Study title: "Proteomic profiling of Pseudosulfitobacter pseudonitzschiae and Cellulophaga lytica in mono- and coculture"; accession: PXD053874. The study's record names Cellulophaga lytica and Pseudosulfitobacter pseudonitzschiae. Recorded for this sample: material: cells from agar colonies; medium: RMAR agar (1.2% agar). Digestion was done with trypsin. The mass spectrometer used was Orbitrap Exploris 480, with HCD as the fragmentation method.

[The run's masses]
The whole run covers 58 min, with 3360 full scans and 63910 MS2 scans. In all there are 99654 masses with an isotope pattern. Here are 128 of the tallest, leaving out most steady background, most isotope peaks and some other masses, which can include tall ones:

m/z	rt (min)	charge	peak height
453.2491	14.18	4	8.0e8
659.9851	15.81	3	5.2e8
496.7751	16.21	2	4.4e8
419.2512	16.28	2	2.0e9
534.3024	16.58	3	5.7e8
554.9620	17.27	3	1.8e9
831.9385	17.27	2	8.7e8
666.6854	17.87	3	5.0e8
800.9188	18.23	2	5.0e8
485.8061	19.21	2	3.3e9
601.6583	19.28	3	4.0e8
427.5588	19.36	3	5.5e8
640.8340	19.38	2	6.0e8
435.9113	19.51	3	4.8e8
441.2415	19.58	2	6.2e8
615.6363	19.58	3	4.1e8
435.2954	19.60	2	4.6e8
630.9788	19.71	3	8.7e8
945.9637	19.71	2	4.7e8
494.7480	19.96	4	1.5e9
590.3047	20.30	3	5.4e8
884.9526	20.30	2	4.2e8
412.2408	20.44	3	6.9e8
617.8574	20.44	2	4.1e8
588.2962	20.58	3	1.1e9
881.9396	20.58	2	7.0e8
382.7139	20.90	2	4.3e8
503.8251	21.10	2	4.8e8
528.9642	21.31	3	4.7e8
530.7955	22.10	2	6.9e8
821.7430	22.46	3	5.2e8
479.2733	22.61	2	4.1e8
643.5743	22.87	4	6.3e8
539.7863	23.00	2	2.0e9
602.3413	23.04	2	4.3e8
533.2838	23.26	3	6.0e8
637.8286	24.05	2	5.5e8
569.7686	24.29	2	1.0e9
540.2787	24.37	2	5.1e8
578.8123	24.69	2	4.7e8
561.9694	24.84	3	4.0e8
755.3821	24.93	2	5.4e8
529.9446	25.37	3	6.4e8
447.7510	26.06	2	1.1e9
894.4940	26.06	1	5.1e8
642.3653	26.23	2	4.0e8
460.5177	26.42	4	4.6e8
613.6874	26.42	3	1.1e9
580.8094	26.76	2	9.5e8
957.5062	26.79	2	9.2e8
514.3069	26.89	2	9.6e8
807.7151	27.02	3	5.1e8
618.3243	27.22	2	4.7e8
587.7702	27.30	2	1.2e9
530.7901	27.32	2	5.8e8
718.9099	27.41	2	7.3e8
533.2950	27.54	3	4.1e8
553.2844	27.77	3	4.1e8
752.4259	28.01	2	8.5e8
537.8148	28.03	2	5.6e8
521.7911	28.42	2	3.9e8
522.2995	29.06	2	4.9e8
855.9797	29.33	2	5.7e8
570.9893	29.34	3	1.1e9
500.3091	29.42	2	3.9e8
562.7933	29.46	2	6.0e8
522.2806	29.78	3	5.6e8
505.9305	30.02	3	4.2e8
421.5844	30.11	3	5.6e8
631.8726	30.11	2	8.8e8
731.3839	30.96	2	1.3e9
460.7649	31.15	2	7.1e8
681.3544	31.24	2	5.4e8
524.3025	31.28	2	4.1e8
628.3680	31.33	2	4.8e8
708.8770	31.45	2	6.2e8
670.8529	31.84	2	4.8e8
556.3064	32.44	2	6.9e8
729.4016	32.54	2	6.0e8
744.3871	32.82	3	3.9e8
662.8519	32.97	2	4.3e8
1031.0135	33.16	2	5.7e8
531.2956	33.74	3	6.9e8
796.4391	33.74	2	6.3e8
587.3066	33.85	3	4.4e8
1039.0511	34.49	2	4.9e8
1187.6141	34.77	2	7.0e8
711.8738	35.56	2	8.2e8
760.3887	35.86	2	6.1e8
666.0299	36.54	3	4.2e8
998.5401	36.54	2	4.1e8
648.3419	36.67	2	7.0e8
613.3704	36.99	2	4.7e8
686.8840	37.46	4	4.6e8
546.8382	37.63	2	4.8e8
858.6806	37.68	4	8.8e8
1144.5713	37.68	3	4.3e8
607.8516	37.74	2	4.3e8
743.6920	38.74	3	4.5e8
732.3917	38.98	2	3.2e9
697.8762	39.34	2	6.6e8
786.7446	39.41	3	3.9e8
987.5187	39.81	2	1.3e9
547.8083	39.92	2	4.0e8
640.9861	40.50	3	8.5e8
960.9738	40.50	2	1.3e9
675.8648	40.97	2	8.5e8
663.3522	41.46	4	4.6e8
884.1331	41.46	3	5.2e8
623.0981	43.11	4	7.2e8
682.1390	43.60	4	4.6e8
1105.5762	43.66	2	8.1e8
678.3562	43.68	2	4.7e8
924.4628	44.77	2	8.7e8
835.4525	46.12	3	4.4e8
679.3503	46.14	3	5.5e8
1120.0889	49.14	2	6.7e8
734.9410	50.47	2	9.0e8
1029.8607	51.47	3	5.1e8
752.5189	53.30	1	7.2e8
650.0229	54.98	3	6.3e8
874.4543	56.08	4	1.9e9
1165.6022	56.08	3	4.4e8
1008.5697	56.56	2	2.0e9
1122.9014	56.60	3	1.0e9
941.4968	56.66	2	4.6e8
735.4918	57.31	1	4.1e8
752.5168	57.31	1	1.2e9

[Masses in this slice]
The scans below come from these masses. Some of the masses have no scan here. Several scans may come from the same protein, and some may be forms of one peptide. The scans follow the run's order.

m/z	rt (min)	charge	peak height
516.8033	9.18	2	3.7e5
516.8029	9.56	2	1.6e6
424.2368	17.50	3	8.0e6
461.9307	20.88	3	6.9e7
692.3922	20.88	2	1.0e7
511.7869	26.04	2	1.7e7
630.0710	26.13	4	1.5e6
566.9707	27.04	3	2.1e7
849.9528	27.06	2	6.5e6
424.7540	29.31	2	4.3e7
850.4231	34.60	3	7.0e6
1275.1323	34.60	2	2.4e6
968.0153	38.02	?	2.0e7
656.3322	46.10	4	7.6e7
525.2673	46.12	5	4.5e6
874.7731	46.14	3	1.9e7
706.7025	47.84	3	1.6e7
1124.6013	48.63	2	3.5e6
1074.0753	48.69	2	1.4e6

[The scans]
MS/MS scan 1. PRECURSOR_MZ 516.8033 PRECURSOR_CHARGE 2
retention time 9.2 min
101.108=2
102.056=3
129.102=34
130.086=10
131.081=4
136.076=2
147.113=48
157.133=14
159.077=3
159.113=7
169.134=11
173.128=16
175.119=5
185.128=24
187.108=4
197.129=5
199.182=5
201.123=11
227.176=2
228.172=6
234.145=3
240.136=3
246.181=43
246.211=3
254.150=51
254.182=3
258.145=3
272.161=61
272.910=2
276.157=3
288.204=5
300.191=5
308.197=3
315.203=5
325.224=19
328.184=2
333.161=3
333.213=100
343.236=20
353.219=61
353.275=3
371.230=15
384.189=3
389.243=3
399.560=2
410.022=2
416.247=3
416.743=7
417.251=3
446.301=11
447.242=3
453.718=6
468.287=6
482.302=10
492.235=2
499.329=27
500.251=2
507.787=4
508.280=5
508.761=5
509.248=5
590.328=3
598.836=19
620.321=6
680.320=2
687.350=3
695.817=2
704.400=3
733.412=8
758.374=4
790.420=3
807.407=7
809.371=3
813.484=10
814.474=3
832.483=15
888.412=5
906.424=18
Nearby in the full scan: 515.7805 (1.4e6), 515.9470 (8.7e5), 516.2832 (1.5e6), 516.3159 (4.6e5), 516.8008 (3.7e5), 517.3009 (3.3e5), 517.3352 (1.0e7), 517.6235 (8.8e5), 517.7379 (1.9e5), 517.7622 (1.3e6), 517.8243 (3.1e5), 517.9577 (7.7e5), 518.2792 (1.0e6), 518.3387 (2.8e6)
Candidate: TVVLKEESK (prob. 85%)
Peak annotations:
101.11 → imm K
102.06 → imm E
129.10 → y1-18
130.09 → y1-17
147.11 → y1
173.13 → a2
201.12 → b2
234.15 → y2
300.19 → b3
416.74 → y7^2+
492.24 → y4
507.79 → prec-18^2+
508.28 → prec-17^2+
620.32 → y5
733.41 → y6
814.47 → y7-18
832.48 → y7

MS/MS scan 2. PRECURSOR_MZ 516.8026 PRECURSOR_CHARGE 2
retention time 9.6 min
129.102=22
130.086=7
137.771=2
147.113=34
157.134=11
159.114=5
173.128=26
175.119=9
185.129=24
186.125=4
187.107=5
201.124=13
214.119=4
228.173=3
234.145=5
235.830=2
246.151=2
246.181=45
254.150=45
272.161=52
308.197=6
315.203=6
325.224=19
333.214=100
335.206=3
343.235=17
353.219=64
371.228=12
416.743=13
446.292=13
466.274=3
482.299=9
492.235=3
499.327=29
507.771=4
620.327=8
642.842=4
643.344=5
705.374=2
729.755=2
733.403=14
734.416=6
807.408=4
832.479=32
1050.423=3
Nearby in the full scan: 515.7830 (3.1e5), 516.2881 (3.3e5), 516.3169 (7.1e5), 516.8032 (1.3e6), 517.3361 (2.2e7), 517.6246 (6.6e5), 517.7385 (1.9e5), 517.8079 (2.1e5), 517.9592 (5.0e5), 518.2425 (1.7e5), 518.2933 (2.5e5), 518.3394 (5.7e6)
Same precursor as scan 1 and at about the same time. Recurring here: that scan's b2, y1, y2, y4, y5, y7 and y7^2+.
Candidate: TVVLKEESK (prob. 95%)
Peak annotations:
129.10 → y1-18
130.09 → y1-17
147.11 → y1
173.13 → a2
201.12 → b2
234.15 → y2
353.22 → internal LKE-18
371.23 → internal LKE
416.74 → y7^2+
466.27 → y8^2+
492.24 → y4
620.33 → y5
832.48 → y7

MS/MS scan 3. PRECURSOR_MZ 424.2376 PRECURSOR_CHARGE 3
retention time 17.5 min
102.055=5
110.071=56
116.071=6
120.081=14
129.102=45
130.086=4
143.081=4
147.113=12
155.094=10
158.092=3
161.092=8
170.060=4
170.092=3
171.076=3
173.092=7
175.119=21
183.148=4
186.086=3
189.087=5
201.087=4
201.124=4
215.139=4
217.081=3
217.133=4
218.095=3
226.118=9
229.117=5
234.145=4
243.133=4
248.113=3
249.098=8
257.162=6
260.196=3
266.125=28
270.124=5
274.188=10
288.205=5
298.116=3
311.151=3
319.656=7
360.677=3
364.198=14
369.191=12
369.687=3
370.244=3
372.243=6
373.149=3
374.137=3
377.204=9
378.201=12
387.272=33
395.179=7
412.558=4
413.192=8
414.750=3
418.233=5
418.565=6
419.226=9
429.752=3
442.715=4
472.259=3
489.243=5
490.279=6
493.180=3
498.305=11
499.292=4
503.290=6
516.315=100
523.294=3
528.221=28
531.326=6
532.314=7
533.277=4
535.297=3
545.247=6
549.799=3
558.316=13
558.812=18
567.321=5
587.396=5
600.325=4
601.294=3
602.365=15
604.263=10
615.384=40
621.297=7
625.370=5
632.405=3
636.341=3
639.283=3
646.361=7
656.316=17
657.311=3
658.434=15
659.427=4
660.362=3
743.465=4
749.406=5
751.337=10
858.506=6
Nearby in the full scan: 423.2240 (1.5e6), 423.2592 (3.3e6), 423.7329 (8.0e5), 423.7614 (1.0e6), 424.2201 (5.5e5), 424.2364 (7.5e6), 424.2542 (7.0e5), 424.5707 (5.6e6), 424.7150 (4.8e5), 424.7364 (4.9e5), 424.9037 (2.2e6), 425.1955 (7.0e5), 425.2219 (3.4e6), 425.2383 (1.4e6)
Candidate: HQFDKVELVR (prob. 99%)
Peak annotations:
102.06 → imm E
110.07 → imm H
120.08 → imm F
158.09 → y1-17
175.12 → y1
201.12 → internal VE-28
215.14 → internal EL-28
229.12 → internal VE
243.13 → internal EL
248.11 → b2-18
249.10 → b2-17
257.16 → y2-17
266.13 → b2
274.19 → y2
319.66 → b5-18^2+
369.19 → b6-18^2+
369.69 → b6-17^2+
370.24 → y3-17
372.24 → y6^2+
387.27 → y3
395.18 → b3-18
413.19 → b3
418.23 → prec-18^3+
418.57 → prec-18^3+ iso1
429.75 → y7^2+
442.72 → b7^2+
498.31 → y4-18
499.29 → y4-17
503.29 → y8^2+
516.32 → y4
528.22 → b4
558.32 → y9-18^2+
558.81 → y9-17^2+
567.32 → y9^2+
615.38 → y5
639.28 → b5-17
656.32 → b5
858.51 → y7

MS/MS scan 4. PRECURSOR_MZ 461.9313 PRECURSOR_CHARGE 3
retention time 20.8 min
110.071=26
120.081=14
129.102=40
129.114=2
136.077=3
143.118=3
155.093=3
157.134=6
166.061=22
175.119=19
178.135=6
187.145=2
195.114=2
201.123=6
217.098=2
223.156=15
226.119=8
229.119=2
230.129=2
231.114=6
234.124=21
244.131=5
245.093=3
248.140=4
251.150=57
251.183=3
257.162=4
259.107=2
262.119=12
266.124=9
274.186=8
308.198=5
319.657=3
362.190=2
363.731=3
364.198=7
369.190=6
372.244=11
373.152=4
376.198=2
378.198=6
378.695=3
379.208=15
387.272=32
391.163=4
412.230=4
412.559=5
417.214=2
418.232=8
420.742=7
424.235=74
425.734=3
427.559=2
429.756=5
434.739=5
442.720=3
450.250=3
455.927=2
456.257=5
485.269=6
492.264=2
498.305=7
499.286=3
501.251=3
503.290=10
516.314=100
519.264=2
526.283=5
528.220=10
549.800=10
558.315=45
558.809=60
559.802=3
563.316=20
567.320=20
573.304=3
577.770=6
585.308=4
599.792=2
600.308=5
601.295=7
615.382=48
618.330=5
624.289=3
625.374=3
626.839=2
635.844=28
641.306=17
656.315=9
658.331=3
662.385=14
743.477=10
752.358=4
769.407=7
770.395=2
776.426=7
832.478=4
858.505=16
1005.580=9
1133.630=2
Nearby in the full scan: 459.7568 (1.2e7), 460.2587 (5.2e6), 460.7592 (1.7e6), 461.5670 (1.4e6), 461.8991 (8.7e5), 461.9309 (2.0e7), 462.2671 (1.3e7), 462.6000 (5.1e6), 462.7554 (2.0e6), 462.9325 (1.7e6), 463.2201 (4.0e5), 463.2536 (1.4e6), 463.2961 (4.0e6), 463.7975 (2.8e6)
Against scan 3, the neutral mass is about 113.08 Da heavier. Shared peaks include scan 3's y3, y4, y5, y6^2+, y7, y7^2+, y8^2+ and y9^2+. Moved by the same mass: that scan's b2 to 379.21 (b3 here), b3 to 526.28 (b4 here), b4 to 641.31 (b5 here), b5 to 769.41 (b6 here).
Candidate: LHQFDKVELVR (prob. 99%)
Peak annotations:
110.07 → imm H
120.08 → imm F
129.11 → imm R
175.12 → y1
201.12 → internal VE-28
223.16 → a2
229.12 → internal VE
244.13 → internal DK
251.15 → b2
257.16 → y2-17
266.12 → internal HQ
274.19 → y2
308.20 → y5^2+
363.73 → y6-17^2+
372.24 → y6^2+
376.20 → b6-18^2+
379.21 → b3
387.27 → y3
391.16 → internal QFD
424.24 → y10^3+
425.73 → b7-18^2+
429.76 → y7^2+
434.74 → b7^2+
455.93 → prec-18^3+
456.26 → prec-17^3+
498.31 → y4-18
499.29 → y4-17
503.29 → y8^2+
516.31 → y4
526.28 → b4
528.22 → internal HQFD
558.32 → y9-18^2+
558.81 → y9-17^2+
567.32 → y9^2+
615.38 → y5
626.84 → y10-18^2+
635.84 → y10^2+
641.31 → b5
743.48 → y6
769.41 → b6
858.51 → y7
1005.58 → y8
1133.63 → y9

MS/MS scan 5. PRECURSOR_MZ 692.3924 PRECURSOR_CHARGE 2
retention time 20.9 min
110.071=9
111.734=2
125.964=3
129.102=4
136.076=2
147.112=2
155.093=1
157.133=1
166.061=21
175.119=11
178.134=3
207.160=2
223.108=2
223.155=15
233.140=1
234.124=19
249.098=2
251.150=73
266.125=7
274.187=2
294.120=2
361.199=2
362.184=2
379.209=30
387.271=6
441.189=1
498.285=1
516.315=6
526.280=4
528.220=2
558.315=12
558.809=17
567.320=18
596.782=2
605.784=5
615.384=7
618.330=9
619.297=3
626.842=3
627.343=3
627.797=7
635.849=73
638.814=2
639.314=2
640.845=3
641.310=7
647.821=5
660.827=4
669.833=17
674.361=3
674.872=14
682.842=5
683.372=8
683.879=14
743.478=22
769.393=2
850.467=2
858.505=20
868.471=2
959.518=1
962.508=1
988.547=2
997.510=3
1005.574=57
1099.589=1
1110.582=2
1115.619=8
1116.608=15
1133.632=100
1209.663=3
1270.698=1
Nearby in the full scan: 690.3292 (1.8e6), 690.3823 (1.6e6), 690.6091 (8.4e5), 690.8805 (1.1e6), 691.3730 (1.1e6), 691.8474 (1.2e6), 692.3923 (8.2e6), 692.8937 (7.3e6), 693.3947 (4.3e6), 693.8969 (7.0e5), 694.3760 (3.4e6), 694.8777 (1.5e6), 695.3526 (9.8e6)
Same neutral mass as scan 4, in a different charge state and at about the same time. Shared peaks include that scan's y4, y5, y6, y7, y8, y9, y9^2+ and y10^2+.
Candidate: LHQFDKVELVR (prob. 99%)
Peak annotations:
110.07 → imm H
175.12 → y1
223.16 → a2
233.14 → b2-18
251.15 → b2
266.13 → internal HQ
274.19 → y2
361.20 → b3-18
362.18 → b3-17
379.21 → b3
387.27 → y3
498.29 → a4
516.32 → y4
526.28 → b4
528.22 → internal HQFD
558.32 → y9-18^2+
558.81 → y9-17^2+
567.32 → y9^2+
615.38 → y5
626.84 → y10-18^2+
627.34 → y10-18^2+ iso1
635.85 → y10^2+
641.31 → b5
683.88 → prec-17^2+
743.48 → y6
769.39 → b6
858.51 → y7
868.47 → b7
988.55 → y8-17
997.51 → b8
1005.57 → y8
1115.62 → y9-18
1116.61 → y9-17
1133.63 → y9
1209.66 → b10
1270.70 → y10

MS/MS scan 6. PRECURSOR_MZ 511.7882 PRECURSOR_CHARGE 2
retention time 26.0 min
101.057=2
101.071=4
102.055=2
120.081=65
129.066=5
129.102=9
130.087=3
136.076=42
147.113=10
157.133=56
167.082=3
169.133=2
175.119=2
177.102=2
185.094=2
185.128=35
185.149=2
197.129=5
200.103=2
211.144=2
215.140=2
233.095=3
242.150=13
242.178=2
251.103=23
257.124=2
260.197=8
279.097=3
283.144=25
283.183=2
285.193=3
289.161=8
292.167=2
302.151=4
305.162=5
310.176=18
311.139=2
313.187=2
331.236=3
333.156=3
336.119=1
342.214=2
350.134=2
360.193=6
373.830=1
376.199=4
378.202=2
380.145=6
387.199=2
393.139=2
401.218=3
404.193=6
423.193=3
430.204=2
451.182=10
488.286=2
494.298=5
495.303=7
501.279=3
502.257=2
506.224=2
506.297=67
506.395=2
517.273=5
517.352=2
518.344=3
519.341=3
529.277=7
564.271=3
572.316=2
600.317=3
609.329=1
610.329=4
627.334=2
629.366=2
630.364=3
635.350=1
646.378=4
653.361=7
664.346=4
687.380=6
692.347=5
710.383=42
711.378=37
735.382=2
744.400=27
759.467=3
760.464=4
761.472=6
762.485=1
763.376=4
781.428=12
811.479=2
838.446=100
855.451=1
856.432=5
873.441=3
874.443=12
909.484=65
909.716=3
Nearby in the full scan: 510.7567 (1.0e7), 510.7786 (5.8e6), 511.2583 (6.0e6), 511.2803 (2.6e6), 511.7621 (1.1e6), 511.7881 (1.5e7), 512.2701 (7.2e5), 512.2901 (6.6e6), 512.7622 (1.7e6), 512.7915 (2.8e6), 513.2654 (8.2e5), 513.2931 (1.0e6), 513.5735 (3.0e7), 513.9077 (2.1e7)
Candidate: IAGAGFPVYK (prob. 99%)
Peak annotations:
101.07 → internal AG-28
120.08 → imm F
129.07 → internal AG
129.10 → y1-18
130.09 → y1-17
136.08 → imm Y
147.11 → y1
157.13 → a2
169.13 → internal PV-28
185.13 → b2
197.13 → internal PV
200.10 → internal AGA
242.15 → b3
257.12 → internal AGAG
285.19 → a4
292.17 → y2-18
302.15 → internal GFP
310.18 → y2
313.19 → b4
333.16 → internal GAGF
360.19 → internal PVY
401.22 → internal GFPV
488.29 → y4-18
506.30 → y4
517.27 → b6
653.36 → y5
710.38 → y6
781.43 → y7
838.45 → y8
909.48 → y9
Probably co-isolated: DYGGLLDNR (2+), giving y1 175.12, b2 279.10, y2 289.16, b3 336.12, b4 393.14, b5 506.22, y6 687.38, y7 744.40

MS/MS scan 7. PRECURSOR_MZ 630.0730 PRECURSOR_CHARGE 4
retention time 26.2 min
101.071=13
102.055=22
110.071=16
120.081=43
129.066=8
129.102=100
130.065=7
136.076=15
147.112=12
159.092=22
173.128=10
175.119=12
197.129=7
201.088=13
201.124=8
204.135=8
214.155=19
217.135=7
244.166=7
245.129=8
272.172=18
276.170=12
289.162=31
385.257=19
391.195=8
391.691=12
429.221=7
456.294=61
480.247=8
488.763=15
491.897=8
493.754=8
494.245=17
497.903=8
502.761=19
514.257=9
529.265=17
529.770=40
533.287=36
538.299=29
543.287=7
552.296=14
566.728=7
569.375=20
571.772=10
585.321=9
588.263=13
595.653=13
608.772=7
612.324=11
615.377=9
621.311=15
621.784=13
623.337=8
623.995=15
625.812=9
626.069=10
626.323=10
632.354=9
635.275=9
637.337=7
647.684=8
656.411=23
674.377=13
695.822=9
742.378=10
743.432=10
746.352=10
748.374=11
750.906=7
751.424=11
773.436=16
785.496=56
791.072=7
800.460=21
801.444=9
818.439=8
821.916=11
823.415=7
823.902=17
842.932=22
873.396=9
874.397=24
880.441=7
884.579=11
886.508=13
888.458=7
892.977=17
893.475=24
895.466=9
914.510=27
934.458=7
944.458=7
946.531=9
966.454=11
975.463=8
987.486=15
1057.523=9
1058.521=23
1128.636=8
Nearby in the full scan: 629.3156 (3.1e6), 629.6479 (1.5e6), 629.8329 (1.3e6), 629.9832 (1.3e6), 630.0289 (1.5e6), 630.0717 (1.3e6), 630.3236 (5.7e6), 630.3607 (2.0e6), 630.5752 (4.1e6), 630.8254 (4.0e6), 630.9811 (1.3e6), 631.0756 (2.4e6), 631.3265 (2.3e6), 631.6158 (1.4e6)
Candidate: FKDENGKSQFAHTLNGSSLALPR (prob. 90%)
Peak annotations:
101.07 → imm Q
102.06 → imm E
110.07 → imm H
120.08 → imm F
175.12 → y1
272.17 → y2
276.17 → b2
385.26 → y3
391.20 → b3
456.29 → y4
569.38 → y5
621.31 → b17^3+
625.81 → prec-17^4+
656.41 → y6
743.43 → y7
800.46 → y8
914.51 → y9
966.45 → b18-17^2+
1058.52 → b20-17^2+
1128.64 → y11

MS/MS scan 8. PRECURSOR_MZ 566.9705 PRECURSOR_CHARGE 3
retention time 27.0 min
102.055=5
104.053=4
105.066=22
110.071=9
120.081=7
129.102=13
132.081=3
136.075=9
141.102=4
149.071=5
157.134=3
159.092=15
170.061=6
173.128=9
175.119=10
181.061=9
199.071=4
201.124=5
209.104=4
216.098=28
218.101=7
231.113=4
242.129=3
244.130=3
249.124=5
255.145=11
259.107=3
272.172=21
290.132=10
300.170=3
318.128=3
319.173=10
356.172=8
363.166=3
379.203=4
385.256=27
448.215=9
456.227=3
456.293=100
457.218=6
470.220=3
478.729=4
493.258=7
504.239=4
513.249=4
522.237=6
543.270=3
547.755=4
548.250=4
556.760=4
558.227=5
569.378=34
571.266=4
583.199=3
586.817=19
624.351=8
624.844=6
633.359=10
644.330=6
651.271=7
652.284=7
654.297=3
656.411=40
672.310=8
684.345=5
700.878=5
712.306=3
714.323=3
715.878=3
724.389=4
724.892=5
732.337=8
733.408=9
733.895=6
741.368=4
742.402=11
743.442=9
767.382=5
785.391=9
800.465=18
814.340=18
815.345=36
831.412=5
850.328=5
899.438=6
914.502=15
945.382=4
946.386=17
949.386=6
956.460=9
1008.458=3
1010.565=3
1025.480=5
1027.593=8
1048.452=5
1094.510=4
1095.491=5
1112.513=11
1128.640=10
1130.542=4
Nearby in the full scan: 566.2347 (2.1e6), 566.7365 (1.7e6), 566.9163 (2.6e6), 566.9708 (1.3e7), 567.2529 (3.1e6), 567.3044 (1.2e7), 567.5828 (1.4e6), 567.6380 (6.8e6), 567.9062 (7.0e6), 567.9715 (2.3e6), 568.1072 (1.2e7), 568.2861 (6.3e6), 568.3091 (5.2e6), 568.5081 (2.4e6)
Compared with scan 7, the neutral mass is about 818.37 Da lighter. Recurring here: scan 7's y3, y4, y5, y6, y7, y8, y9 and y11.
Candidate: SQFAHTLNGSSLALPR (prob. 99%)
Peak annotations:
110.07 → imm H
120.08 → imm F
173.13 → internal SL-28
175.12 → y1
199.07 → b2-17
201.12 → internal SL
209.10 → internal AH
216.10 → b2
255.15 → y2-17
272.17 → y2
356.17 → internal FAH
363.17 → b3
385.26 → y3
456.29 → y4
457.22 → internal FAHT
470.22 → b9-17^2+
478.73 → b9^2+
513.25 → b10-18^2+
543.27 → a5
556.76 → b11-18^2+
569.38 → y5
571.27 → b5
624.35 → y12-18^2+
624.84 → y12-17^2+
633.36 → y12^2+
654.30 → b6-18
656.41 → y6
672.31 → b6
733.41 → y14-18^2+
733.90 → y14-17^2+
742.40 → y14^2+
743.44 → y7
767.38 → b7-18
785.39 → b7
800.47 → y8
899.44 → b8
914.50 → y9
956.46 → b9
1010.57 → y10-17
1025.48 → b10-18
1027.59 → y10
1112.51 → b11-18
1128.64 → y11

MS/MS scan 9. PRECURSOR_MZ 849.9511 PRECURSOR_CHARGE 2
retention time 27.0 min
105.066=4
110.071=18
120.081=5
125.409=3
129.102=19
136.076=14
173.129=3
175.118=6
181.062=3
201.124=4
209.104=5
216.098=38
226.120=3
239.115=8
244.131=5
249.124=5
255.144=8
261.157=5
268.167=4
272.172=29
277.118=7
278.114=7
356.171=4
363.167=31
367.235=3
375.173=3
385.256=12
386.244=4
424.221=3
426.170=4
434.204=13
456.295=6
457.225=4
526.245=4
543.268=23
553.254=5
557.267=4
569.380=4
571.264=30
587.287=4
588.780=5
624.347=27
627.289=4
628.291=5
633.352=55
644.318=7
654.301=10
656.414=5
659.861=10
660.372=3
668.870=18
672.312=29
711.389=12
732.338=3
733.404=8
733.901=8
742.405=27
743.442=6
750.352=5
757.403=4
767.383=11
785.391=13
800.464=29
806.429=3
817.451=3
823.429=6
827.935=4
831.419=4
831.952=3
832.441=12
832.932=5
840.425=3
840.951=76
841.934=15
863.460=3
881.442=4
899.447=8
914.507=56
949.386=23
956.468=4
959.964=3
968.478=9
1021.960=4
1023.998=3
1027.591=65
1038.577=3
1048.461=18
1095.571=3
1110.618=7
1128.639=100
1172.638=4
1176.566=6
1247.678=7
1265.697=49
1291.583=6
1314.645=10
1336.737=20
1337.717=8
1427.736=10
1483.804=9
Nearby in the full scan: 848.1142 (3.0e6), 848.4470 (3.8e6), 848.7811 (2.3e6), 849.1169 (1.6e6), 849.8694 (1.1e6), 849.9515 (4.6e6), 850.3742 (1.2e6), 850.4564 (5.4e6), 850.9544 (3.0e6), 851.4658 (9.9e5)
Same neutral mass as scan 8, at another charge and at about the same time. The peaks in common include scan 8's y6, y7, y8, y9, y10, y11, y12^2+ and y14^2+.
Candidate: SQFAHTLNGSSLALPR (prob. 99%)
Peak annotations:
110.07 → imm H
120.08 → imm F
173.13 → internal SL-28
175.12 → y1
201.12 → internal SL
209.10 → internal AH
216.10 → b2
239.12 → internal HT
255.14 → y2-17
272.17 → y2
356.17 → internal FAH
363.17 → b3
385.26 → y3
434.20 → b4
456.30 → y4
543.27 → a5
553.25 → b5-18
569.38 → y5
571.26 → b5
624.35 → y12-18^2+
633.35 → y12^2+
644.32 → a6
654.30 → b6-18
656.41 → y6
659.86 → y13-18^2+
668.87 → y13^2+
672.31 → b6
733.40 → y14-18^2+
733.90 → y14-18^2+ iso1
742.41 → y14^2+
743.44 → y7
757.40 → a7
767.38 → b7-18
785.39 → b7
800.46 → y8
806.43 → y15^2+
840.95 → prec-18^2+
914.51 → y9
956.47 → b9
1027.59 → y10
1110.62 → y11-18
1128.64 → y11
1247.68 → y12-18
1265.70 → y12
1314.65 → b13
1336.74 → y13
1427.74 → b14
1483.80 → y14

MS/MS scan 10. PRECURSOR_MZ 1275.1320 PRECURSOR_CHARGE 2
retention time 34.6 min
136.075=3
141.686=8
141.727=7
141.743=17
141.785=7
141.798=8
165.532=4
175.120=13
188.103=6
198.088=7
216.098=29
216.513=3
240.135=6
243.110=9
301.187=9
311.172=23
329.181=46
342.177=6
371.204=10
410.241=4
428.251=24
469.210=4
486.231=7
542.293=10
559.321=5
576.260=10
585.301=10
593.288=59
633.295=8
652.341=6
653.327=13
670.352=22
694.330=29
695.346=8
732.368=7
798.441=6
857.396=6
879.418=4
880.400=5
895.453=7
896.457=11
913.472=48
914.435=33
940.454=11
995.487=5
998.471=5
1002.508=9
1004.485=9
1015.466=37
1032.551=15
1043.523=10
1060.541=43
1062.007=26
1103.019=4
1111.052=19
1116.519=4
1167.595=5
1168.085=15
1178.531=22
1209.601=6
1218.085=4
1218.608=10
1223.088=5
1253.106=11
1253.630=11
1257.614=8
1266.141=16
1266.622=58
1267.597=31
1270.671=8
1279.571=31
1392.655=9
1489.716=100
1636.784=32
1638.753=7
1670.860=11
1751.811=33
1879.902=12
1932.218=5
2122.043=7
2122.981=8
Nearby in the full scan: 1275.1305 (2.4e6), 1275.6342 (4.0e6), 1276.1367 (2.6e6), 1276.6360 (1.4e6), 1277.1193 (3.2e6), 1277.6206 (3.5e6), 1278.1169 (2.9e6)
Candidate: NTIVNQKDFPITYTGYTPC[+71.0371]FR (prob. 90%)
Peak annotations:
136.08 → imm Y
175.12 → y1
188.10 → a2
198.09 → b2-18
216.10 → b2
243.11 → internal NQ
301.19 → a3
311.17 → b3-18
329.18 → b3
342.18 → internal VNQ
371.20 → internal NQK
410.24 → b4-18
428.25 → b4
486.23 → internal NQKD
542.29 → b5
576.26 → y4-17
593.29 → y4
652.34 → b6-18
653.33 → b6-17
670.35 → b6
694.33 → y5
798.44 → b7
857.40 → y6
895.45 → b8-18
896.46 → b8-17
913.47 → b8
940.45 → y15^2+
995.49 → y16-18^2+
1004.49 → y16^2+
1015.47 → y8
1032.55 → a9
1043.52 → b9-17
1060.54 → b9
1111.05 → y18^2+
1167.60 → y19^2+
1178.53 → y9
1209.60 → y20-17^2+
1266.62 → prec-17^2+
1270.67 → b11
1279.57 → y10
1392.66 → y11
1489.72 → y12
1636.78 → y13
1751.81 → y14
1879.90 → y15

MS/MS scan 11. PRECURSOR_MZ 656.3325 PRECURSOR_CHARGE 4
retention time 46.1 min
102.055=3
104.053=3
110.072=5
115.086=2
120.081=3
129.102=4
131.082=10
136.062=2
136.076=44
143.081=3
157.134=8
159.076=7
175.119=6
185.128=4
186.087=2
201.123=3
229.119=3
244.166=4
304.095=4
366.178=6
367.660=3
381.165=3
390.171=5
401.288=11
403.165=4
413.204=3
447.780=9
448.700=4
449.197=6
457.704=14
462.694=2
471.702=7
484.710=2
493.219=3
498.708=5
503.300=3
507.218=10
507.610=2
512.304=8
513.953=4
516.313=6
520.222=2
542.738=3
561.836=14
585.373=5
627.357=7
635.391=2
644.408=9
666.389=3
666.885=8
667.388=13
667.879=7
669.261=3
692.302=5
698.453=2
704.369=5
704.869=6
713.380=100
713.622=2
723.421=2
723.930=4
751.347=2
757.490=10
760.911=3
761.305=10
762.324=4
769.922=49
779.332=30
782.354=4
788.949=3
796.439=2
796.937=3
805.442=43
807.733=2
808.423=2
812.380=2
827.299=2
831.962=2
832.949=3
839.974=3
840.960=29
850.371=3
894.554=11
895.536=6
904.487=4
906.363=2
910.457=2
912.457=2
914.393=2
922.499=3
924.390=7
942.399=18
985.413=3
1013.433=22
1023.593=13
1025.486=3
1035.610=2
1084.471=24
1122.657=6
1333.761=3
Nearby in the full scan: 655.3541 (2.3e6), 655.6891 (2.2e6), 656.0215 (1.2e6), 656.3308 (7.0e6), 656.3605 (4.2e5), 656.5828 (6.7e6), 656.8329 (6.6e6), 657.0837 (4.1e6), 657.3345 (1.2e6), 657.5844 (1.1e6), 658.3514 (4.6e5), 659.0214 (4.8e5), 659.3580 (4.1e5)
Candidate: VEHPDNSYAALDGMVEHIKDILR (prob. 99%)
Peak annotations:
102.06 → imm E
104.05 → imm M
110.07 → imm H
115.09 → internal AA-28
136.08 → imm Y
143.08 → internal AA
157.13 → internal AL-28
175.12 → y1
185.13 → internal AL
201.12 → a2
229.12 → b2
304.10 → internal DGM
366.18 → b3
381.17 → b7-18^2+
390.17 → b7^2+
401.29 → y3
403.17 → internal DGMV
447.78 → y7^2+
462.69 → b8-18^2+
471.70 → b8^2+
498.71 → b9-17^2+
503.30 → y8-18^2+
507.22 → b9^2+
512.30 → y8^2+
516.31 → y4
542.74 → b10^2+
561.84 → y9^2+
627.36 → y10^2+
644.41 → y5
692.30 → b6
704.37 → y12-18^2+
704.87 → y12-17^2+
713.38 → y12^2+
757.49 → y6
760.91 → y13-18^2+
769.92 → y13^2+
779.33 → b7
796.44 → y14-18^2+
796.94 → y14-18^2+ iso1
805.44 → y14^2+
831.96 → y15-18^2+
840.96 → y15^2+
894.55 → y7
922.50 → y16^2+
924.39 → b8-18
942.40 → b8
1013.43 → b9
1023.59 → y8
1084.47 → b10
1122.66 → y9

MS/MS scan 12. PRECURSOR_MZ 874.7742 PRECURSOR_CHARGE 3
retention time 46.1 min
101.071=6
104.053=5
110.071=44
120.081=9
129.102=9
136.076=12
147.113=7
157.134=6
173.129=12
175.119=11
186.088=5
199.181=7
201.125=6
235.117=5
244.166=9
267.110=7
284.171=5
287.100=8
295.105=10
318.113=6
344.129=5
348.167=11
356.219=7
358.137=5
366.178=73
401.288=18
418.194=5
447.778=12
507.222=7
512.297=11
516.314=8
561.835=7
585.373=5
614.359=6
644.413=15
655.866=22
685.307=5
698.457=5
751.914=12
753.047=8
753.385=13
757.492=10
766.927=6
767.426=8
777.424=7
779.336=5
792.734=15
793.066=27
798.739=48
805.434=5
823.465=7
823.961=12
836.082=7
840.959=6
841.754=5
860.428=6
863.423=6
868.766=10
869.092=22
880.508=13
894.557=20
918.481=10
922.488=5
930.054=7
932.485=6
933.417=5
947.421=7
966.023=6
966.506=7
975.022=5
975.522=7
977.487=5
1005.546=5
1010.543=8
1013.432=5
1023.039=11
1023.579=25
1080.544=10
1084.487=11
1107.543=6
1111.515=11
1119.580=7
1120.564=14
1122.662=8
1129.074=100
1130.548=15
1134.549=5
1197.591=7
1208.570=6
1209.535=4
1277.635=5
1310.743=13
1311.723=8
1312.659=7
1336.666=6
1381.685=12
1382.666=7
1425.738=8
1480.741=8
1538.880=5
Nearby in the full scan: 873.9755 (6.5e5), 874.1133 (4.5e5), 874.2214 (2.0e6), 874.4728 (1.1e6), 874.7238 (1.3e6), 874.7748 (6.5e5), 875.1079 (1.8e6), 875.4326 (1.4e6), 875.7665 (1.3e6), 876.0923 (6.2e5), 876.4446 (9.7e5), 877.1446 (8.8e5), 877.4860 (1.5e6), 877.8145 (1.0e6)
Same neutral mass as scan 11, at another charge and at about the same time. Shared peaks include scan 11's y7^2+, y8, y8^2+, y9, y9^2+, y14^2+, y15^2+ and y16^2+.
Candidate: VEHPDNSYAALDGMVEHIKDILR (prob. 99%)
Peak annotations:
104.05 → imm M
110.07 → imm H
136.08 → imm Y
175.12 → y1
201.13 → a2
235.12 → internal HP
267.11 → internal EH
348.17 → b3-18
366.18 → b3
401.29 → y3
447.78 → y7^2+
507.22 → b9^2+
512.30 → y8^2+
516.31 → y4
561.84 → y9^2+
644.41 → y5
655.87 → y11^2+
685.31 → b13^2+
753.05 → y20^3+
753.39 → y20^3+ iso1
757.49 → y6
779.34 → b7
798.74 → y21^3+
805.43 → y14^2+
840.96 → y15^2+
841.75 → y22^3+
868.77 → prec-18^3+
869.09 → prec-17^3+
894.56 → y7
922.49 → y16^2+
933.42 → b17^2+
966.02 → y17^2+
1013.43 → b9
1023.04 → y18^2+
1023.58 → y8
1080.54 → y19^2+
1084.49 → b10
1111.52 → b20^2+
1120.56 → y20-17^2+
1122.66 → y9
1129.07 → y20^2+
1197.59 → y21^2+
1310.74 → y11
1425.74 → y12

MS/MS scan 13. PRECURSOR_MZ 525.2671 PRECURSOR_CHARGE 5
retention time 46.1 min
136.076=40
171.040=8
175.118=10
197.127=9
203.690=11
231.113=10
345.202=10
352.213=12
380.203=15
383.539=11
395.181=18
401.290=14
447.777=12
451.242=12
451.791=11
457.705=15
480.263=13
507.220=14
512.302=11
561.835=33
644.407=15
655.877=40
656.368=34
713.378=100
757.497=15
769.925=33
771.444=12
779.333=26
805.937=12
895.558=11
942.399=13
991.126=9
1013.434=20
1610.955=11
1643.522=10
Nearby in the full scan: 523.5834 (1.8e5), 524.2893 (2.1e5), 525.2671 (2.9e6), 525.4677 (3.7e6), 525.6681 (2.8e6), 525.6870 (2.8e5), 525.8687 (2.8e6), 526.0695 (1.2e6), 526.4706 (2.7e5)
Same neutral mass as scan 12, at another charge and at about the same time. Recurring here: scan 12's y1, y3, y5, y6, y7^2+, y8^2+, y9^2+ and y11^2+.
Candidate: VEHPDNSYAALDGMVEHIKDILR (prob. 99%)
Peak annotations:
136.08 → imm Y
175.12 → y1
401.29 → y3
447.78 → y7^2+
507.22 → b9^2+
512.30 → y8^2+
561.84 → y9^2+
644.41 → y5
655.88 → y11^2+
713.38 → y12^2+
757.50 → y6
769.93 → y13^2+
779.33 → b7
942.40 → b8
1013.43 → b9

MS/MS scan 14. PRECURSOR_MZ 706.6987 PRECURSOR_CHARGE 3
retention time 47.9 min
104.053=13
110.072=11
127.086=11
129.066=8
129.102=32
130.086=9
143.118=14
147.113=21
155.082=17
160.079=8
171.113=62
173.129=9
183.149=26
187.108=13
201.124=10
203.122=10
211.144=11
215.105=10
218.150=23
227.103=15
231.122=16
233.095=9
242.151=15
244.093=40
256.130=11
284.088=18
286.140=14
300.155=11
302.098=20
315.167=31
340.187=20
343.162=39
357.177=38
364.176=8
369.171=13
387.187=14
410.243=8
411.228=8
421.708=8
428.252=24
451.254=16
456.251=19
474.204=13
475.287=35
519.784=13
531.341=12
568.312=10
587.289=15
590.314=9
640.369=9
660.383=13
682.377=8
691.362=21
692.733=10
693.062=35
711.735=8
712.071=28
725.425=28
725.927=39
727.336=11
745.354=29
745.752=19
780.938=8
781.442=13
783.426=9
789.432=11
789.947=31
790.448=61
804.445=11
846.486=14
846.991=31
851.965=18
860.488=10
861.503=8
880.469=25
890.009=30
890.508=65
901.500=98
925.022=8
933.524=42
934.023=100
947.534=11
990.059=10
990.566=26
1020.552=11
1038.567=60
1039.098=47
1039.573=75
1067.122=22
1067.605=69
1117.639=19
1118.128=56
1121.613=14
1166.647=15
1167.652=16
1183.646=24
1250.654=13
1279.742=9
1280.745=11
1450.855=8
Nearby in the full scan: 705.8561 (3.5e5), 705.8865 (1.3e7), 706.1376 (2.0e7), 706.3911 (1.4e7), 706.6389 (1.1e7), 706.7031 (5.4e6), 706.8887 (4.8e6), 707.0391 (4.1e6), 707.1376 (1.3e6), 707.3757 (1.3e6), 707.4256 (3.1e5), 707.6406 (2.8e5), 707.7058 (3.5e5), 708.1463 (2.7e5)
Candidate: EGDIPELIEGALPHWELAK picked at isotope +1 (prob. 90%)
Peak annotations:
110.07 → imm H
129.10 → y1-18
130.09 → y1-17
147.11 → y1
201.12 → y2-17
218.15 → y2
284.09 → b3-18
302.10 → b3
315.17 → y5-17^2+
682.38 → y12^2+
783.43 → y6
851.97 → y15^2+
880.47 → y7
1121.61 → y10
1250.65 → y11

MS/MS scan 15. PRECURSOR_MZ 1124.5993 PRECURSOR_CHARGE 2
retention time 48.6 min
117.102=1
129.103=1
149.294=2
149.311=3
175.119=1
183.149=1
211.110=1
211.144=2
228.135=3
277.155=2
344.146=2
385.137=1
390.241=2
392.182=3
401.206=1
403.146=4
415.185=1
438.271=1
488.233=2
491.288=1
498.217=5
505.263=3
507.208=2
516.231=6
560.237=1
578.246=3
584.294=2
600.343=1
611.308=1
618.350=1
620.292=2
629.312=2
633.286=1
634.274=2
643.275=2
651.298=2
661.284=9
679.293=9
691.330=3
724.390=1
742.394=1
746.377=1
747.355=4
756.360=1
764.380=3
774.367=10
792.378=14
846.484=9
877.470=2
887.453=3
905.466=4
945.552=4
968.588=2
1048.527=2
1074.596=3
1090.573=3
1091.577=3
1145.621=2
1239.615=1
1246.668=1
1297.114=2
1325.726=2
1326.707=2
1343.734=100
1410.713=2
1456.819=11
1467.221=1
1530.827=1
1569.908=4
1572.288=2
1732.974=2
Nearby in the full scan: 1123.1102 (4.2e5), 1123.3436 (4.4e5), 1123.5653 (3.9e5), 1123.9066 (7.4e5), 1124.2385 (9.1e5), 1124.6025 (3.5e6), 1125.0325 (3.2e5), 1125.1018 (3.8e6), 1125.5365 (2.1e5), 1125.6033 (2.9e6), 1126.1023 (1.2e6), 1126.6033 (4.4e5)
Candidate: TADDLYLIPTAEVPVTNIFR (prob. 99%)
Peak annotations:
175.12 → y1
183.15 → internal IP-28
211.14 → internal IP
228.14 → internal NI
277.16 → internal LY
344.15 → internal DDL
385.14 → b4-18
390.24 → internal LYL
392.18 → internal DLY
401.21 → internal TAEV
403.15 → b4
415.19 → internal ADDL
488.23 → a5
498.22 → b5-18
505.26 → internal DLYL
507.21 → internal DDLY
516.23 → b5
651.30 → a6
661.28 → b6-18
679.29 → b6
764.38 → a7
774.37 → b7-18
792.38 → b7
846.48 → y7
877.47 → a8
887.45 → b8-18
905.47 → b8
945.55 → y8
1074.60 → y9
1325.73 → y12-18
1326.71 → y12-17
1343.73 → y12
1456.82 → y13
1569.91 → y14
1732.97 → y15

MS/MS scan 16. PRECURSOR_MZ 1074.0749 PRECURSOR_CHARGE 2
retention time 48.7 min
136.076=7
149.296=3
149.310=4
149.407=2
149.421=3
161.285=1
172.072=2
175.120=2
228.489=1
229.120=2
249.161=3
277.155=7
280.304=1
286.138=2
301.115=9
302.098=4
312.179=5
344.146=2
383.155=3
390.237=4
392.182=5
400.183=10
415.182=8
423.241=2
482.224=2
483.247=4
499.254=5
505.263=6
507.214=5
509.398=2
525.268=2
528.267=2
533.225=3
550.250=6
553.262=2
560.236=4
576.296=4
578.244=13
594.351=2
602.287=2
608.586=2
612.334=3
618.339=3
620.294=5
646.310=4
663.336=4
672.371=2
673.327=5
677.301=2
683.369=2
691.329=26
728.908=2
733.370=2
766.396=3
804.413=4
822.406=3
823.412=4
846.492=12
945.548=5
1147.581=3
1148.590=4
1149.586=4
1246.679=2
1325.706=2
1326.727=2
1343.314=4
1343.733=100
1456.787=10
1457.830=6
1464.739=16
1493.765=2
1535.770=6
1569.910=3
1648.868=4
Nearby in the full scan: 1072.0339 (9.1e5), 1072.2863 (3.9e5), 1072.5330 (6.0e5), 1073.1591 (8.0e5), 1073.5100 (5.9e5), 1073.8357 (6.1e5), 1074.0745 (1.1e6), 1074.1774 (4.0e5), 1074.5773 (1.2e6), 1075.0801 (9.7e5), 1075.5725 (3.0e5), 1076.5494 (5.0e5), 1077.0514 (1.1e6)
Against scan 15, this peptide measures about 101.05 Da lighter. Shared peaks include that scan's y1, y7, y8, y12 and y14. Moved by the same mass: scan 15's b4 to 302.10 (b3 here), b5 to 415.18 (b4 here), b6 to 578.24 (b5 here), b7 to 691.33 (b6 here), b8 to 804.41 (b7 here).
Candidate: ADDLYLIPTAEVPVTNIFR (prob. 99%)
Peak annotations:
136.08 → imm Y
175.12 → y1
229.12 → internal DL
249.16 → internal LY-28
277.16 → internal LY
302.10 → b3
344.15 → internal DDL
390.24 → internal LYL
392.18 → internal DLY
415.18 → b4
505.26 → internal DLYL
550.25 → a5
560.24 → b5-18
578.24 → b5
663.34 → a6
672.37 → y12^2+
673.33 → b6-18
691.33 → b6
728.91 → y13^2+
804.41 → b7
846.49 → y7
945.55 → y8
1246.68 → y11
1325.71 → y12-18
1326.73 → y12-17
1343.73 → y12
1569.91 → y14

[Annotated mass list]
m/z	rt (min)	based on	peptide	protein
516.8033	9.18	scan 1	TVVLKEESK	Serine--tRNA ligase (F0RBG9)
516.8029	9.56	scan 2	TVVLKEESK	Serine--tRNA ligase (F0RBG9)
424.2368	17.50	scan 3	HQFDKVELVR	Serine--tRNA ligase (F0RBG9)
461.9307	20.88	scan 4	LHQFDKVELVR	Serine--tRNA ligase (F0RBG9)
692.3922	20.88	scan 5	LHQFDKVELVR	Serine--tRNA ligase (F0RBG9)
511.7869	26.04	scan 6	IAGAGFPVYK	Serine--tRNA ligase (F0RBG9)
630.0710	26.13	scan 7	FKDENGKSQFAHTLNGSSLALPR	Serine--tRNA ligase (F0RBG9)
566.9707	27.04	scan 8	SQFAHTLNGSSLALPR	Serine--tRNA ligase (F0RBG9)
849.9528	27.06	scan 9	SQFAHTLNGSSLALPR	Serine--tRNA ligase (F0RBG9)
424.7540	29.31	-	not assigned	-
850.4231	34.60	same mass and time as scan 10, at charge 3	NTIVNQKDFPITYTGYTPC[+71.0371]FR	Serine--tRNA ligase (F0RBG9)
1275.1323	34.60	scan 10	NTIVNQKDFPITYTGYTPC[+71.0371]FR	Serine--tRNA ligase (F0RBG9)
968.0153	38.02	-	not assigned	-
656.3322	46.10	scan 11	VEHPDNSYAALDGMVEHIKDILR	Serine--tRNA ligase (F0RBG9)
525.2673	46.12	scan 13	VEHPDNSYAALDGMVEHIKDILR	Serine--tRNA ligase (F0RBG9)
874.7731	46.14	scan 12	VEHPDNSYAALDGMVEHIKDILR	Serine--tRNA ligase (F0RBG9)
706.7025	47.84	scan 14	EGDIPELIEGALPHWELAK picked at isotope +1	Serine--tRNA ligase (F0RBG9)
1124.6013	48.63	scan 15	TADDLYLIPTAEVPVTNIFR	Serine--tRNA ligase (F0RBG9)
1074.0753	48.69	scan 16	ADDLYLIPTAEVPVTNIFR	Serine--tRNA ligase (F0RBG9)

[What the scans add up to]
- Scans 1, 2, 3, 4, 5, 6, 7, 8, 9, 10, 11, 12, 13, 14, 15 and 16: 11 peptides of Serine--tRNA ligase (Celly_1767, F0RBG9). These scans cover residues 79-87, 130-148, 161-170, 224-264, 280-313 and 370-392 of its 423 residues.